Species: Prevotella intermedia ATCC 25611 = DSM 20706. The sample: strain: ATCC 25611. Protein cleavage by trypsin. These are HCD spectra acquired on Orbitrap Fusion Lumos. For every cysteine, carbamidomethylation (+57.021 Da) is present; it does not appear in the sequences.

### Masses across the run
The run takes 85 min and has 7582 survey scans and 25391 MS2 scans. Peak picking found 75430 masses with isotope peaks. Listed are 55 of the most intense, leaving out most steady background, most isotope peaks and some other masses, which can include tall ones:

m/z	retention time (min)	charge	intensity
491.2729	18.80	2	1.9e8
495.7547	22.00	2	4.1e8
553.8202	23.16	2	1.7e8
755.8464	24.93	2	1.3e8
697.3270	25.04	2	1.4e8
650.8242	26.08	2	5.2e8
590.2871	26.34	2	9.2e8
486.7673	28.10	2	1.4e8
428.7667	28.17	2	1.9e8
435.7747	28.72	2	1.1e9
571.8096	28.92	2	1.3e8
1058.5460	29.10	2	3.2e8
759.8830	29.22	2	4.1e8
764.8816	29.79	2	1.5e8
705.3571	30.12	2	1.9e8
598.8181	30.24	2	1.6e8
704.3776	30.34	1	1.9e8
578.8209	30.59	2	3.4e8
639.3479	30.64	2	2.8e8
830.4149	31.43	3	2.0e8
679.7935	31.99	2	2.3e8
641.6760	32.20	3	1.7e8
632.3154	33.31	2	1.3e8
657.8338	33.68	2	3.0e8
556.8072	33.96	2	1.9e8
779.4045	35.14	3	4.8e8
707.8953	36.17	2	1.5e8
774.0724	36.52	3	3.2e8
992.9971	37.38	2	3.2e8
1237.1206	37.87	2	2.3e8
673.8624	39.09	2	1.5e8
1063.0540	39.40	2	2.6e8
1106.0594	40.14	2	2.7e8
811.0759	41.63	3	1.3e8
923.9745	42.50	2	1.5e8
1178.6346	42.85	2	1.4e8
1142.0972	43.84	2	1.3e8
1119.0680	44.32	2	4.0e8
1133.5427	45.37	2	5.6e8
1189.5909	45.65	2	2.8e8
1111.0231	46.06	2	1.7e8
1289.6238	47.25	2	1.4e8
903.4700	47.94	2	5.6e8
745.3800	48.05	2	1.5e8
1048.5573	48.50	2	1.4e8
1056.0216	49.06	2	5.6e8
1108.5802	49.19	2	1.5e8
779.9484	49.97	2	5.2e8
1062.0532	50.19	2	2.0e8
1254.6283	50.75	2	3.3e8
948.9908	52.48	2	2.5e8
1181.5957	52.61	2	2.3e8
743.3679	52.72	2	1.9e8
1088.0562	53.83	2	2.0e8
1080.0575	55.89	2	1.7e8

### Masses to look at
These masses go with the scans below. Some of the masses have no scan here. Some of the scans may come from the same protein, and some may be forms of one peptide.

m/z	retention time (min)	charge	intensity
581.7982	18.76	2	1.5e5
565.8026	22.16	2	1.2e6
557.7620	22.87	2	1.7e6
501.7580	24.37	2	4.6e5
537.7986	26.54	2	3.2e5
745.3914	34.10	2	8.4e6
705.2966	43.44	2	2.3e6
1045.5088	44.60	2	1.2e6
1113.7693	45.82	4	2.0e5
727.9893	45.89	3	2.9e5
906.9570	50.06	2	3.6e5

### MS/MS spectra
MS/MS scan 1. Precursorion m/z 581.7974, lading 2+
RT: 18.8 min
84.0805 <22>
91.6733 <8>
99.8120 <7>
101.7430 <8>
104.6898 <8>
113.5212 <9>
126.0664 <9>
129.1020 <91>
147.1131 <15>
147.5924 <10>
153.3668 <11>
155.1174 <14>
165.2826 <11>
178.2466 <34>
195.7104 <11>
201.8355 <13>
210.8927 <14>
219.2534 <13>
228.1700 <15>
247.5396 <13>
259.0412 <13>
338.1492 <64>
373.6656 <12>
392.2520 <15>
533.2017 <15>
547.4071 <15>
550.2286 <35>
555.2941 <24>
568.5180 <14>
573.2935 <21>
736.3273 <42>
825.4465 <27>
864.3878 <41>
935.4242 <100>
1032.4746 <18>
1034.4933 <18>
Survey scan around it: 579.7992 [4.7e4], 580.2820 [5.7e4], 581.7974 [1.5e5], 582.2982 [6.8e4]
Sequence: KVAQSVPDM[+31.9898]R
Estimated confidence: 0.90
From: tRNA-2-methylthio-N(6)-dimethylallyladenosine synthase (miaB, A0A2D3LI31)
Assignments: 935.4242 (y8) | 338.1492 (y2) | 736.3273 (y6) | 864.3878 (y7) | 550.2286 (y4) | 825.4465 (b8) | 84.0805 (imm(K-NH3)) | 1034.4933 (y9) | 533.2017 (y4-NH3) | 228.1700 (b2)

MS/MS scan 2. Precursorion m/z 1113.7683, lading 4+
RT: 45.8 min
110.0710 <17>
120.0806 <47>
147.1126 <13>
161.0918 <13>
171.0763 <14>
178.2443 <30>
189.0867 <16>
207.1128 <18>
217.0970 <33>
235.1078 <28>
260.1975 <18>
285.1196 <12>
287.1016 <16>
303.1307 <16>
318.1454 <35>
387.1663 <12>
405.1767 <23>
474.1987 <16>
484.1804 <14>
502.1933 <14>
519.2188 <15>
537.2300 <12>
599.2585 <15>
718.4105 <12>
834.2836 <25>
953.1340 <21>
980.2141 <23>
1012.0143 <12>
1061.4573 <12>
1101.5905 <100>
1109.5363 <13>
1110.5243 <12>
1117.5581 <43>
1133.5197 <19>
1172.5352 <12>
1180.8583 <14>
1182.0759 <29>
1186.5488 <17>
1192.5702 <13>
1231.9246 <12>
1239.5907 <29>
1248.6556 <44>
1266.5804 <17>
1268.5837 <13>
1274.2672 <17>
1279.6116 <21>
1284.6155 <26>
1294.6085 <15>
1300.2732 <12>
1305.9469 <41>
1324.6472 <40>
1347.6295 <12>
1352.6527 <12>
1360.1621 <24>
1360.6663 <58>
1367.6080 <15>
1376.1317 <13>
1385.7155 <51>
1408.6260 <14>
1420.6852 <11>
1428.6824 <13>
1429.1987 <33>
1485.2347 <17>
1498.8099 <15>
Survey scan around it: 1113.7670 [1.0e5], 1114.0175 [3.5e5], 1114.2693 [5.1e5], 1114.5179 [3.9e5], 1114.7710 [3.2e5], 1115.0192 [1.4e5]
Sequence: FSTSNPEDM[+15.9949]TEDILHAVADEPNLCNHIHFPAQSGSNTVLK
Estimated confidence: 0.90
From: tRNA-2-methylthio-N(6)-dimethylallyladenosine synthase (miaB, A0A2D3LI31)
Assignments: 1101.5905 (y11) | 1360.6663 (y25 2+ 13C) | 1385.7155 (y13) | 120.0806 (imm(F)) | 1248.6556 (y12) | 1117.5581 (y20 2+) | 1305.9469 (y35 3+) | 1324.6472 (y24 2+) | 318.1454 (b3-H2O) | 217.0970 (b2-H2O) | 1182.0759 (y21 2+) | 1239.5907 (y22 2+) | 235.1078 (b2) | 1360.1621 (y25 2+) | 405.1767 (b4-H2O) | 207.1128 (a2) | 260.1975 (y2) | 1485.2347 (y27 2+) | 110.0710 (imm(H)) | 303.1307 (int. TSN) | 189.0867 (int. ST) | 599.2585 (int. PNLCN) | 1498.8099 (y14) | 519.2188 (b5-H2O) | 171.0763 (int. ST-H2O) | 147.1126 (y1) | 1428.6824 (y26 2+) | 1109.5363 (y30 3+) | 161.0918 (int. ST-CO) | 285.1196 (int. TSN-H2O) | 1012.0143 (y18 2+) | 537.2300 (b5) | 718.4105 (y7)

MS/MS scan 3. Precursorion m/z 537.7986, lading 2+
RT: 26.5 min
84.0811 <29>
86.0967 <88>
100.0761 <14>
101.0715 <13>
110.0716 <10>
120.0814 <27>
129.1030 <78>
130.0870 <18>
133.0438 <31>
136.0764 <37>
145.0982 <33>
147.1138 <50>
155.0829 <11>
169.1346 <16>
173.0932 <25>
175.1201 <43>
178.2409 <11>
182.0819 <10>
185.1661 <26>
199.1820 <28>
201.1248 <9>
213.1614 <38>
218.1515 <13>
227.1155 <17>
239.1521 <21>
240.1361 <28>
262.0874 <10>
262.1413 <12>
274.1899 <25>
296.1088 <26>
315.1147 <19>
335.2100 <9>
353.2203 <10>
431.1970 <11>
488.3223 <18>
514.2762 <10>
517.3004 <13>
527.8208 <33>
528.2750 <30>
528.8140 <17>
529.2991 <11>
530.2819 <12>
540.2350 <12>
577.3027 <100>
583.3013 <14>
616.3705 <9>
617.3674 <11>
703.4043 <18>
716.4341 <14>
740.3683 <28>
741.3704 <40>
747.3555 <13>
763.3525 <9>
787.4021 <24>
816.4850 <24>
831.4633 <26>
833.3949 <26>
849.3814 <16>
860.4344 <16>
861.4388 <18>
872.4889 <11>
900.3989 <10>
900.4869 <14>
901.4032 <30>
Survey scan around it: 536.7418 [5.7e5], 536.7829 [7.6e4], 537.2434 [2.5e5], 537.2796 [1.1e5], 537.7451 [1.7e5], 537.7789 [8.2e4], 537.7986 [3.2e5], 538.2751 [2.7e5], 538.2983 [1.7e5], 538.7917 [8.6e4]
Sequence: SRDVESILR
Estimated confidence: 0.99
From: tRNA-2-methylthio-N(6)-dimethylallyladenosine synthase (miaB, A0A2D3LI31)
Assignments: 86.0967 (imm(L/I)) | 175.1201 (y1) | 831.4633 (y7) | 787.4021 (b7) | 488.3223 (y4) | 227.1155 (b2-NH3) | 900.4869 (b8) | 716.4341 (y6) | 617.3674 (y5) | 872.4889 (a8)
Likely also present: QKLSVADLAK/2 at m/z 536.82, with 147.1138 (y1) | 218.1515 (y2) | 517.3004 (y5) | 616.3705 (y6) | 703.4043 (y7) | 816.4850 (y8)

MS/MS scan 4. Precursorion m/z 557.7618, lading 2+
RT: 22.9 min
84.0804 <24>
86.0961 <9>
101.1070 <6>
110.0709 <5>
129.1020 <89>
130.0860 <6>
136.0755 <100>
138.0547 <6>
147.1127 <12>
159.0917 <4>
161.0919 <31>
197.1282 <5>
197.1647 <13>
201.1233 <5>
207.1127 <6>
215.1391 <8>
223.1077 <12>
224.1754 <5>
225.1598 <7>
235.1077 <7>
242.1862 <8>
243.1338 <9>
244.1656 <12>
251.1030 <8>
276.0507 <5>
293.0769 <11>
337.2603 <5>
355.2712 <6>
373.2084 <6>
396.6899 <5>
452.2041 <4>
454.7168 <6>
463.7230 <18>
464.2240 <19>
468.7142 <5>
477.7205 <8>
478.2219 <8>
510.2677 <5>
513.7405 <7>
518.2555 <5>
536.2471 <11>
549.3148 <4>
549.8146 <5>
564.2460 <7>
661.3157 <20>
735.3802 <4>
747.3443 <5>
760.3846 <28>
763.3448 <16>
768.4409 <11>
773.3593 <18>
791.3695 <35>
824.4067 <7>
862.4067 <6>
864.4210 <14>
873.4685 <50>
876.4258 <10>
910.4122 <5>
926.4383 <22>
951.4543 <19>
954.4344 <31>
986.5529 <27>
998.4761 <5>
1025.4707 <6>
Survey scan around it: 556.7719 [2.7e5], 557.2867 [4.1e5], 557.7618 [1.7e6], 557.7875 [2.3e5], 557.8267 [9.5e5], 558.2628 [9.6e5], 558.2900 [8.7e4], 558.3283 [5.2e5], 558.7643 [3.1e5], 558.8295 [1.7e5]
Sequence: YSERPGTYAA
Estimated confidence: 0.99
From: tRNA-2-methylthio-N(6)-dimethylallyladenosine synthase (miaB, A0A2D3LI31)
Assignments: 136.0755 (imm(Y)) | 791.3695 (b7) | 161.0919 (y2) | 954.4344 (b8) | 926.4383 (a8) | 951.4543 (y9) | 773.3593 (b7-H2O) | 864.4210 (y8) | 223.1077 (a2) | 536.2471 (b4) | 251.1030 (b2) | 478.2219 (b8 2+ 13C) | 477.7205 (b8 2+) | 1025.4707 (b9) | 468.7142 (b8-H2O 2+) | 735.3802 (y7)

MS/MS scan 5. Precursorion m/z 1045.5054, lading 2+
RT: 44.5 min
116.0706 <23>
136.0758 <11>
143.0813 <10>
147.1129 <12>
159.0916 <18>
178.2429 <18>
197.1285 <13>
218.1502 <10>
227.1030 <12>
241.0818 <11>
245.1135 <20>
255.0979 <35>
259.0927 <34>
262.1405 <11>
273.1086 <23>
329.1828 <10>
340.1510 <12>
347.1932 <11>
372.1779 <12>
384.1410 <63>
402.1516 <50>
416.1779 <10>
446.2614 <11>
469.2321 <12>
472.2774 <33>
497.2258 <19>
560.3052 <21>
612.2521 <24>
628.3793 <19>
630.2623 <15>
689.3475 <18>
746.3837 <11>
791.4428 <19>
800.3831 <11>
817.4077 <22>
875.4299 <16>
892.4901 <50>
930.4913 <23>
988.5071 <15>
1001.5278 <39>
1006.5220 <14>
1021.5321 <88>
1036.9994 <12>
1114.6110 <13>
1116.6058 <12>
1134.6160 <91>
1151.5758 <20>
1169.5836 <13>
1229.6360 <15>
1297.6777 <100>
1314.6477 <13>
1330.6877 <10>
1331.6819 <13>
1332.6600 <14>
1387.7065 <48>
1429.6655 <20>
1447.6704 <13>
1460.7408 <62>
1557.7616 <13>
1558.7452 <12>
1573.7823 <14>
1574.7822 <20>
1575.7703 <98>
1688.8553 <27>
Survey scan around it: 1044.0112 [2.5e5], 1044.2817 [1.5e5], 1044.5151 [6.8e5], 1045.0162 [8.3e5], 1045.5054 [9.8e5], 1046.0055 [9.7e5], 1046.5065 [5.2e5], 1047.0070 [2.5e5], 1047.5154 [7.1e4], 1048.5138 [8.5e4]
Sequence: EEE[+14.0157]IDYYIETYRPLDK
Estimated confidence: 0.30
Competing matches: E[+14.0157]EEIDYYIETYRPLDK (0.30); EE[+14.0157]EIDYYIETYRPLDK (0.30)
Too few site-determining ions to place the modification firmly.
From: a variant or close relative of dTTP/UTP pyrophosphatase (maf, A0A2M8TJF2)
Assignments for the leading candidate: 1297.6777 (y10) | 1575.7703 (y12) | 1134.6160 (y9) | 1021.5321 (y8) | 384.1410 (b3-H2O) | 1460.7408 (y11) | 402.1516 (b3) | 892.4901 (y7) | 255.0979 (int. EE[+14.0157]-H2O) | 259.0927 (b2) | 472.2774 (y4) | 1688.8553 (y13) | 612.2521 (b5-H2O) | 273.1086 (int. EE[+14.0157]) | 245.1135 (y2-NH3) | 628.3793 (y5) | 791.4428 (y6) | 497.2258 (b4-H2O) | 630.2623 (b5) | 1557.7616 (y12-H2O) | 1558.7452 (y12-NH3) | 1036.9994 (parent-NH3 2+) | 372.1779 (int. E[+14.0157]ID) | 1116.6058 (y9-H2O) | 147.1129 (y1) | 136.0758 (imm(Y)) | 241.0818 (b2-H2O) | 262.1405 (y2)

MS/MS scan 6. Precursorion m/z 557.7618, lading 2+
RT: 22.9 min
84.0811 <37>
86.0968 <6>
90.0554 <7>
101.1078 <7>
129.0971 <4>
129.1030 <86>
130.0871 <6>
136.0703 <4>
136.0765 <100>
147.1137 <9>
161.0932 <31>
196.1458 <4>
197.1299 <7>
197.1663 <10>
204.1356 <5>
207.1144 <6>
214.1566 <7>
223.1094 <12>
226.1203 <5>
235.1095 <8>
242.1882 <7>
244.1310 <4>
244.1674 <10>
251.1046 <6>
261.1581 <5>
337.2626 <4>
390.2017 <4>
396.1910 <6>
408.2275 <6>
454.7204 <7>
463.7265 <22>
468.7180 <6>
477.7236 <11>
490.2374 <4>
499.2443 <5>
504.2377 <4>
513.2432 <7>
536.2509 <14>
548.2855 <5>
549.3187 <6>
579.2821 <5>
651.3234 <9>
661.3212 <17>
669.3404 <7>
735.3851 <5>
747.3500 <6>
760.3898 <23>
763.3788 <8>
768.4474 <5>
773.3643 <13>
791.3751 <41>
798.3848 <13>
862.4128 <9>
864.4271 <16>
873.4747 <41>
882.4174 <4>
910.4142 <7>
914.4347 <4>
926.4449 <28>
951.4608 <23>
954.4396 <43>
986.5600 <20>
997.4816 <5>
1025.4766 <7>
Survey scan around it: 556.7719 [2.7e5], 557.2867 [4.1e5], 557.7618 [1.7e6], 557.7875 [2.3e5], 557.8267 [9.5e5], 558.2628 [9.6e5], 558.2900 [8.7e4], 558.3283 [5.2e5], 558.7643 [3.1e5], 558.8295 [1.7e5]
The same precursor as scan 4 and at about the same time. The peaks in common include scan 4's b7, b8, b8 2+, b9, y2, y7, y8 and y9.
Sequence: YSERPGTYAA
Estimated confidence: 0.99
From: tRNA-2-methylthio-N(6)-dimethylallyladenosine synthase (miaB, A0A2D3LI31)
Assignments: 136.0765 (imm(Y)) | 954.4396 (b8) | 791.3751 (b7) | 161.0932 (y2) | 926.4449 (a8) | 951.4608 (y9) | 864.4271 (y8) | 536.2509 (b4) | 773.3643 (b7-H2O) | 223.1094 (a2) | 477.7236 (b8 2+) | 235.1095 (int. YA) | 763.3788 (a7) | 1025.4766 (b9) | 513.2432 (b9 2+) | 90.0554 (y1) | 396.1910 (b7 2+) | 468.7180 (b8-H2O 2+) | 207.1144 (int. YA-CO) | 251.1046 (b2) | 579.2821 (y6) | 997.4816 (a9) | 735.3851 (y7) | 490.2374 (int. PGTYA) | 504.2377 (b9-H2O 2+)

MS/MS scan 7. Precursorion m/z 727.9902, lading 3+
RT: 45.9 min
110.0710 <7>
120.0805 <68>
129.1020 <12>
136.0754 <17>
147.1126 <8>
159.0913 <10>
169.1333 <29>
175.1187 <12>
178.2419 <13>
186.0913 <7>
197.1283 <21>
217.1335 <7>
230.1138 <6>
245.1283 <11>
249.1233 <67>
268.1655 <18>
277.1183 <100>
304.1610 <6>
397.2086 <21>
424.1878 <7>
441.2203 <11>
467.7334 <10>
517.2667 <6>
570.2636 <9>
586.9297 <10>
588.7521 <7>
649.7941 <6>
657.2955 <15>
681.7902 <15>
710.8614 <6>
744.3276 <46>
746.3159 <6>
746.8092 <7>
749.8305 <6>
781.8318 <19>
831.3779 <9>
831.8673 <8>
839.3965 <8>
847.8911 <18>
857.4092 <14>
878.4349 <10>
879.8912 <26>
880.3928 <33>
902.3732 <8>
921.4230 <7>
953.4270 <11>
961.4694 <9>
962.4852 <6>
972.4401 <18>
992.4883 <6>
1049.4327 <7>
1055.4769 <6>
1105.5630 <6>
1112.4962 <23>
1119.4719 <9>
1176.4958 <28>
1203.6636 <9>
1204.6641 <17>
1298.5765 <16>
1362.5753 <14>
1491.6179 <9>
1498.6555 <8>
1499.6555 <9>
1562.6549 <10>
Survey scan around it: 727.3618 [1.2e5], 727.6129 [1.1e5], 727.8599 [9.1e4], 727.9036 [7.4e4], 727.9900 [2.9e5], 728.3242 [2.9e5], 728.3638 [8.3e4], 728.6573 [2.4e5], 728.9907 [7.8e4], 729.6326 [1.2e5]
Sequence: FEFPVAEWGM[+15.9949]DLSSEHER
Estimated confidence: 0.99
From: Asparagine--tRNA ligase (asnS, A0A0S3UIV4)
Assignments: 277.1183 (b2) | 120.0805 (imm(F)) | 249.1233 (a2) | 744.3276 (y6) | 880.3928 (y15 2+ 13C) | 169.1333 (int. PV-CO) | 1176.4958 (y10) | 879.8912 (y15 2+) | 1112.4962 (y10-CH4SO) | 197.1283 (int. PV) | 397.2086 (int. PVAE) | 781.8318 (y13 2+) | 847.8911 (y15-CH4SO 2+) | 268.1655 (int. PVA) | 972.4401 (y8) | 1298.5765 (y11-CH4SO) | 657.2955 (y5) | 681.7902 (y11 2+) | 857.4092 (y7) | 1362.5753 (y11) | 175.1187 (y1) | 441.2203 (y3) | 953.4270 (y16 2+) | 245.1283 (int. FP) | 586.9297 (y15 3+) | 1562.6549 (y13) | 159.0913 (imm(W)) | 1119.4719 (y9) | 1491.6179 (y12) | 570.2636 (y4) | 1499.6555 (y13-CH4SO 13C) | 839.3965 (y7-H2O) | 1498.6555 (y13-CH4SO) | 424.1878 (b3) | 921.4230 (y16-CH4SO 2+) | 217.1335 (int. FP-CO) | 110.0710 (imm(H)) | 588.7521 (y10 2+) | 749.8305 (y13-CH4SO 2+) | 1055.4769 (y9-CH4SO) | 304.1610 (y2) | 649.7941 (y11-CH4SO 2+) | 746.3159 (y12 2+)

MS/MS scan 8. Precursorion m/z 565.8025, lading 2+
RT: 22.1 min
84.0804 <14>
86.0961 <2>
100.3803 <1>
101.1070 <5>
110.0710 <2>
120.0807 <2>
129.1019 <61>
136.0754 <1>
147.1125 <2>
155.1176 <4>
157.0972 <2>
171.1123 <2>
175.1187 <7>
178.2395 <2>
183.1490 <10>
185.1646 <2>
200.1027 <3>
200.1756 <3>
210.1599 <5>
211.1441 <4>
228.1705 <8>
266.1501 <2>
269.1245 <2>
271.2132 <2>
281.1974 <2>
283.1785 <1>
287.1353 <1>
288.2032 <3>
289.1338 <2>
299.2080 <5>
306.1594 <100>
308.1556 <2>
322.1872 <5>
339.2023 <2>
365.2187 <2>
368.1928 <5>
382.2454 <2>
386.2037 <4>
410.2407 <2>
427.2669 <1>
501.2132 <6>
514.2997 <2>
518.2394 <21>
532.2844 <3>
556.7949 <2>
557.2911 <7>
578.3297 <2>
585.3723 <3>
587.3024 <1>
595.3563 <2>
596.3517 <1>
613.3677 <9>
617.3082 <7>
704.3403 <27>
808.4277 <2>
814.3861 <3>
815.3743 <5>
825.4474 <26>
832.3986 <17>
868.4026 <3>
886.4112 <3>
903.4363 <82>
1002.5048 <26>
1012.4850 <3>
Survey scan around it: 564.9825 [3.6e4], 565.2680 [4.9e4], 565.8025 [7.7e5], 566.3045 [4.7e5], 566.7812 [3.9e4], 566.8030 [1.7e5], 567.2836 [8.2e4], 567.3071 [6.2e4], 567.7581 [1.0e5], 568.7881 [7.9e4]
Compared with scan 1, the neutral mass is about 31.99 Da lighter. Recurring here: that scan's b2 and b8. Moved by the same mass: that scan's y2 to 306.1594, y4 to 518.2394, y6 to 704.3403, y7 to 832.3986, y8 to 903.4363.
Sequence: KVAQSVPDMR
Estimated confidence: 0.99
From: tRNA-2-methylthio-N(6)-dimethylallyladenosine synthase (miaB, A0A2D3LI31)
Assignments: 306.1594 (y2) | 903.4363 (y8) | 704.3403 (y6) | 825.4474 (b8) | 1002.5048 (y9) | 518.2394 (y4) | 832.3986 (y7) | 84.0804 (imm(K-NH3)) | 613.3677 (b6) | 228.1705 (b2) | 175.1187 (y1) | 557.2911 (parent-NH3 2+) | 617.3082 (y5) | 501.2132 (y4-NH3) | 101.1070 (a1) | 299.2080 (b3) | 210.1599 (b2-H2O) | 815.3743 (y7-NH3) | 211.1441 (b2-NH3) | 386.2037 (int. VAQS) | 200.1756 (a2) | 585.3723 (a6) | 200.1027 (int. AQ) | 886.4112 (y8-NH3) | 814.3861 (y7-H2O) | 281.1974 (b3-H2O) | 595.3563 (b6-H2O) | 410.2407 (b4-NH3) | 171.1123 (int. VA) | 514.2997 (b5) | 289.1338 (y2-NH3) | 269.1245 (int. AQS-H2O) | 808.4277 (b8-NH3) | 556.7949 (parent-H2O 2+) | 271.2132 (a3) | 427.2669 (b4) | 287.1353 (int. AQS)

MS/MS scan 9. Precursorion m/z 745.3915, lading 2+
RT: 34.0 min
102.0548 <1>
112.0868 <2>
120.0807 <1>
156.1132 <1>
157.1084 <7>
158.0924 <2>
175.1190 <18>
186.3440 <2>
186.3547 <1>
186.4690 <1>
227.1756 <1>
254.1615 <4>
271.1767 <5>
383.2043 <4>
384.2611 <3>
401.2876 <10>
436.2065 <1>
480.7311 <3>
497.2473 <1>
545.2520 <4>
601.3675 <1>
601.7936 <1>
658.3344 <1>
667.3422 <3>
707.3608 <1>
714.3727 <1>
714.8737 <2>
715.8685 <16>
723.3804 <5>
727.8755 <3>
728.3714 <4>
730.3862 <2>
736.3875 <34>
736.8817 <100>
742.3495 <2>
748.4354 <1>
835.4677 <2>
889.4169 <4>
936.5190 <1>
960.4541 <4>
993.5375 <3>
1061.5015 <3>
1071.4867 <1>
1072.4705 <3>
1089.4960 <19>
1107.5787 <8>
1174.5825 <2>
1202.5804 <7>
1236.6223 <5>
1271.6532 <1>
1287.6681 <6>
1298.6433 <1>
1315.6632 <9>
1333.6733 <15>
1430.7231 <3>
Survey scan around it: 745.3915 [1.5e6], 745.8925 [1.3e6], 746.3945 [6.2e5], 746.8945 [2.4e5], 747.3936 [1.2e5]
Sequence: RPENGTSFAELLR
Estimated confidence: 0.99
From: tRNA-2-methylthio-N(6)-dimethylallyladenosine synthase (miaB, A0A2D3LI31)
Assignments: 736.8817 (parent-NH3 2+) | 736.3875 (parent-H2O 2+) | 1089.4960 (b10) | 175.1190 (y1) | 1333.6733 (y12) | 401.2876 (y3) | 1315.6632 (b12) | 1107.5787 (y10) | 1202.5804 (b11) | 157.1084 (y1-H2O) | 1287.6681 (a12) | 271.1767 (y2-NH3) | 1236.6223 (y11) | 254.1615 (b2) | 383.2043 (b3) | 960.4541 (b9) | 889.4169 (b8) | 545.2520 (b10 2+) | 1061.5015 (a10) | 993.5375 (y9) | 480.7311 (b9 2+) | 384.2611 (y3-NH3) | 1072.4705 (b10-NH3) | 667.3422 (y12 2+) | 112.0868 (imm(R-NH3)) | 742.3495 (b7) | 158.0924 (y1-NH3) | 835.4677 (y7) | 1174.5825 (a11) | 601.7936 (b11 2+) | 748.4354 (y6) | 1298.6433 (b12-NH3) | 227.1756 (int. LL) | 1071.4867 (b10-H2O) | 102.0548 (imm(E)) | 120.0807 (imm(F)) | 601.3675 (y5) | 658.3344 (b12 2+) | 436.2065 (b8-H2O 2+) | 497.2473 (b4) | 936.5190 (y8)

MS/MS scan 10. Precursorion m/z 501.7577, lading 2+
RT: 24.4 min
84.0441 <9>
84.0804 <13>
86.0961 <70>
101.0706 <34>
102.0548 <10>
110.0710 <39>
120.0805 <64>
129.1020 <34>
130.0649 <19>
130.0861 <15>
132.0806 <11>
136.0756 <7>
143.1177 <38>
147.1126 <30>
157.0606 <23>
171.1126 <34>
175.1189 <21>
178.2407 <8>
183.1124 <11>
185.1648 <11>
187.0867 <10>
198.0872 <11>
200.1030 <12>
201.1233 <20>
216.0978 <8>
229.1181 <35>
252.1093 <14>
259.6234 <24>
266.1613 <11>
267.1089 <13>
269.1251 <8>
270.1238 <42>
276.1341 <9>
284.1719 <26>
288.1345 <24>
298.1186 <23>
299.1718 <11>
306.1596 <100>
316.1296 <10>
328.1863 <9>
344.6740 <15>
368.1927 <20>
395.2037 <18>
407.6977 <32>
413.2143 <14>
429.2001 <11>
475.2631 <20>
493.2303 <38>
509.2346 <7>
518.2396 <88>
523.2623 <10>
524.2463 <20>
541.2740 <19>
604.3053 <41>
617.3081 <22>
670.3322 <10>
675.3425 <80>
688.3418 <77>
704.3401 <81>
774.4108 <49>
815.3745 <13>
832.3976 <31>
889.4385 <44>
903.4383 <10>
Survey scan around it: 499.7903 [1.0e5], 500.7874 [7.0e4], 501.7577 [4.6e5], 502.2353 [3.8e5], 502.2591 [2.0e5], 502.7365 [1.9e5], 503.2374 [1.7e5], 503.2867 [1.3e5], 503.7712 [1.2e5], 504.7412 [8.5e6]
Against scan 8, this peptide measures about 128.09 Da lighter. Shared peaks include that scan's y1, y2, y4, y5, y6, y7 and y8. Moved by the same mass: that scan's b3 to 171.1126 (b2 here), b4 to 299.1718 (b3 here).
Sequence: VAQSVPDMR
Estimated confidence: 0.99
From: tRNA-2-methylthio-N(6)-dimethylallyladenosine synthase (miaB, A0A2D3LI31)
Assignments: 306.1596 (y2) | 518.2396 (y4) | 704.3401 (y6) | 143.1177 (a2) | 171.1126 (b2) | 101.0706 (imm(Q)) | 407.6977 (y7-H2O 2+) | 832.3976 (y7) | 259.6234 (y4 2+) | 617.3081 (y5) | 175.1189 (y1) | 368.1927 (b4-H2O) | 815.3745 (y7-NH3) | 299.1718 (b3) | 903.4383 (y8) | 84.0441 (imm(Q-NH3))
Likely also present: IDVAESNVR/2 at m/z 501.76, with 229.1181 (b2) | 328.1863 (b3) | 475.2631 (y4) | 604.3053 (y5) | 675.3425 (y6) | 774.4108 (y7) | 889.4385 (y8)

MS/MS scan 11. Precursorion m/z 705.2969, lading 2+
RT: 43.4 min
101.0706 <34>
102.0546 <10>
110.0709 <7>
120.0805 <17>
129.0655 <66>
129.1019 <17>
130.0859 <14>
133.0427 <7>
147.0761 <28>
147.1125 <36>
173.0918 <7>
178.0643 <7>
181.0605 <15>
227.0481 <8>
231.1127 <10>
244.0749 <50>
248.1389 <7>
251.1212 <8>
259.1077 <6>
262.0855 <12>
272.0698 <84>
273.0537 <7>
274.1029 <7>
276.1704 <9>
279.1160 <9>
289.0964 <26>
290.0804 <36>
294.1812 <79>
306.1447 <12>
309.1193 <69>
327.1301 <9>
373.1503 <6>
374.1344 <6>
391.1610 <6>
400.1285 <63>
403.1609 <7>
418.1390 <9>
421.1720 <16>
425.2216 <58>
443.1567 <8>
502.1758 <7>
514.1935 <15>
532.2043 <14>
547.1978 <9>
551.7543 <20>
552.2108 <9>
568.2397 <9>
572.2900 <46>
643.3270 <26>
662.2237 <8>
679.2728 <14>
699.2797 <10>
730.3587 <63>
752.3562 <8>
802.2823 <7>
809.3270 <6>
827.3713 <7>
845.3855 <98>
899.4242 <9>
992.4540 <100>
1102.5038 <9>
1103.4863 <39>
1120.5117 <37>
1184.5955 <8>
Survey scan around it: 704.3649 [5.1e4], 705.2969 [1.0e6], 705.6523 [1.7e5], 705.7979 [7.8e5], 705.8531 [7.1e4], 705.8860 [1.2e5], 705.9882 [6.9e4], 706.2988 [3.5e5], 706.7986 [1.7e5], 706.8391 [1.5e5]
Sequence: ECQFDSAFMFK
Estimated confidence: 0.99
From: tRNA-2-methylthio-N(6)-dimethylallyladenosine synthase (miaB, A0A2D3LI31)
Assignments: 992.4540 (y8) | 845.3855 (y7) | 272.0698 (b2-H2O) | 294.1812 (y2) | 730.3587 (y6) | 400.1285 (b3-H2O) | 425.2216 (y3) | 572.2900 (y4) | 1103.4863 (y9-NH3) | 1120.5117 (y9) | 290.0804 (b2) | 147.1125 (y1) | 101.0706 (imm(Q)) | 289.0964 (int. CQ) | 643.3270 (y5) | 551.7543 (y9-H2O 2+) | 129.1019 (y1-H2O) | 120.0805 (imm(F)) | 421.1720 (int. FDSA) | 130.0859 (y1-NH3) | 306.1447 (int. SAF) | 262.0855 (a2) | 102.0546 (a1) | 276.1704 (y2-H2O) | 418.1390 (b3) | 547.1978 (b4-H2O) | 1102.5038 (y9-H2O) | 279.1160 (int. FM) | 662.2237 (b5-H2O) | 251.1212 (int. FM-CO) | 274.1029 (int. DSA) | 827.3713 (y7-H2O) | 133.0427 (imm(C(cam))) | 391.1610 (int. QFD)

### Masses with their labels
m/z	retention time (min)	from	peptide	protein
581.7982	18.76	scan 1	KVAQSVPDM[+31.9898]R	miaB
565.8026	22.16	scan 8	KVAQSVPDMR	miaB
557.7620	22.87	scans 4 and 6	YSERPGTYAA	miaB
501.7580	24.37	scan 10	VAQSVPDMR	miaB
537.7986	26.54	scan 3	SRDVESILR	miaB
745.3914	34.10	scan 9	RPENGTSFAELLR	miaB
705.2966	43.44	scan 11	ECQFDSAFMFK	miaB
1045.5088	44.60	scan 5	EEE[+14.0157]IDYYIETYRPLDK (site uncertain)	a variant or close relative of maf
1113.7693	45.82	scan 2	FSTSNPEDM[+15.9949]TEDILHAVADEPNLCNHIHFPAQSGSNTVLK	miaB
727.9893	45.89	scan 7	FEFPVAEWGM[+15.9949]DLSSEHER	asnS
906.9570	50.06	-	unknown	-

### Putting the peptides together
- Scans 1, 2, 3, 4, 6, 8, 9, 10 and 11: 7 peptides of tRNA-2-methylthio-N(6)-dimethylallyladenosine synthase (miaB, A0A2D3LI31). These scans cover residues 194-202, 233-255, 258-297 and 349-369 of its 464 residues.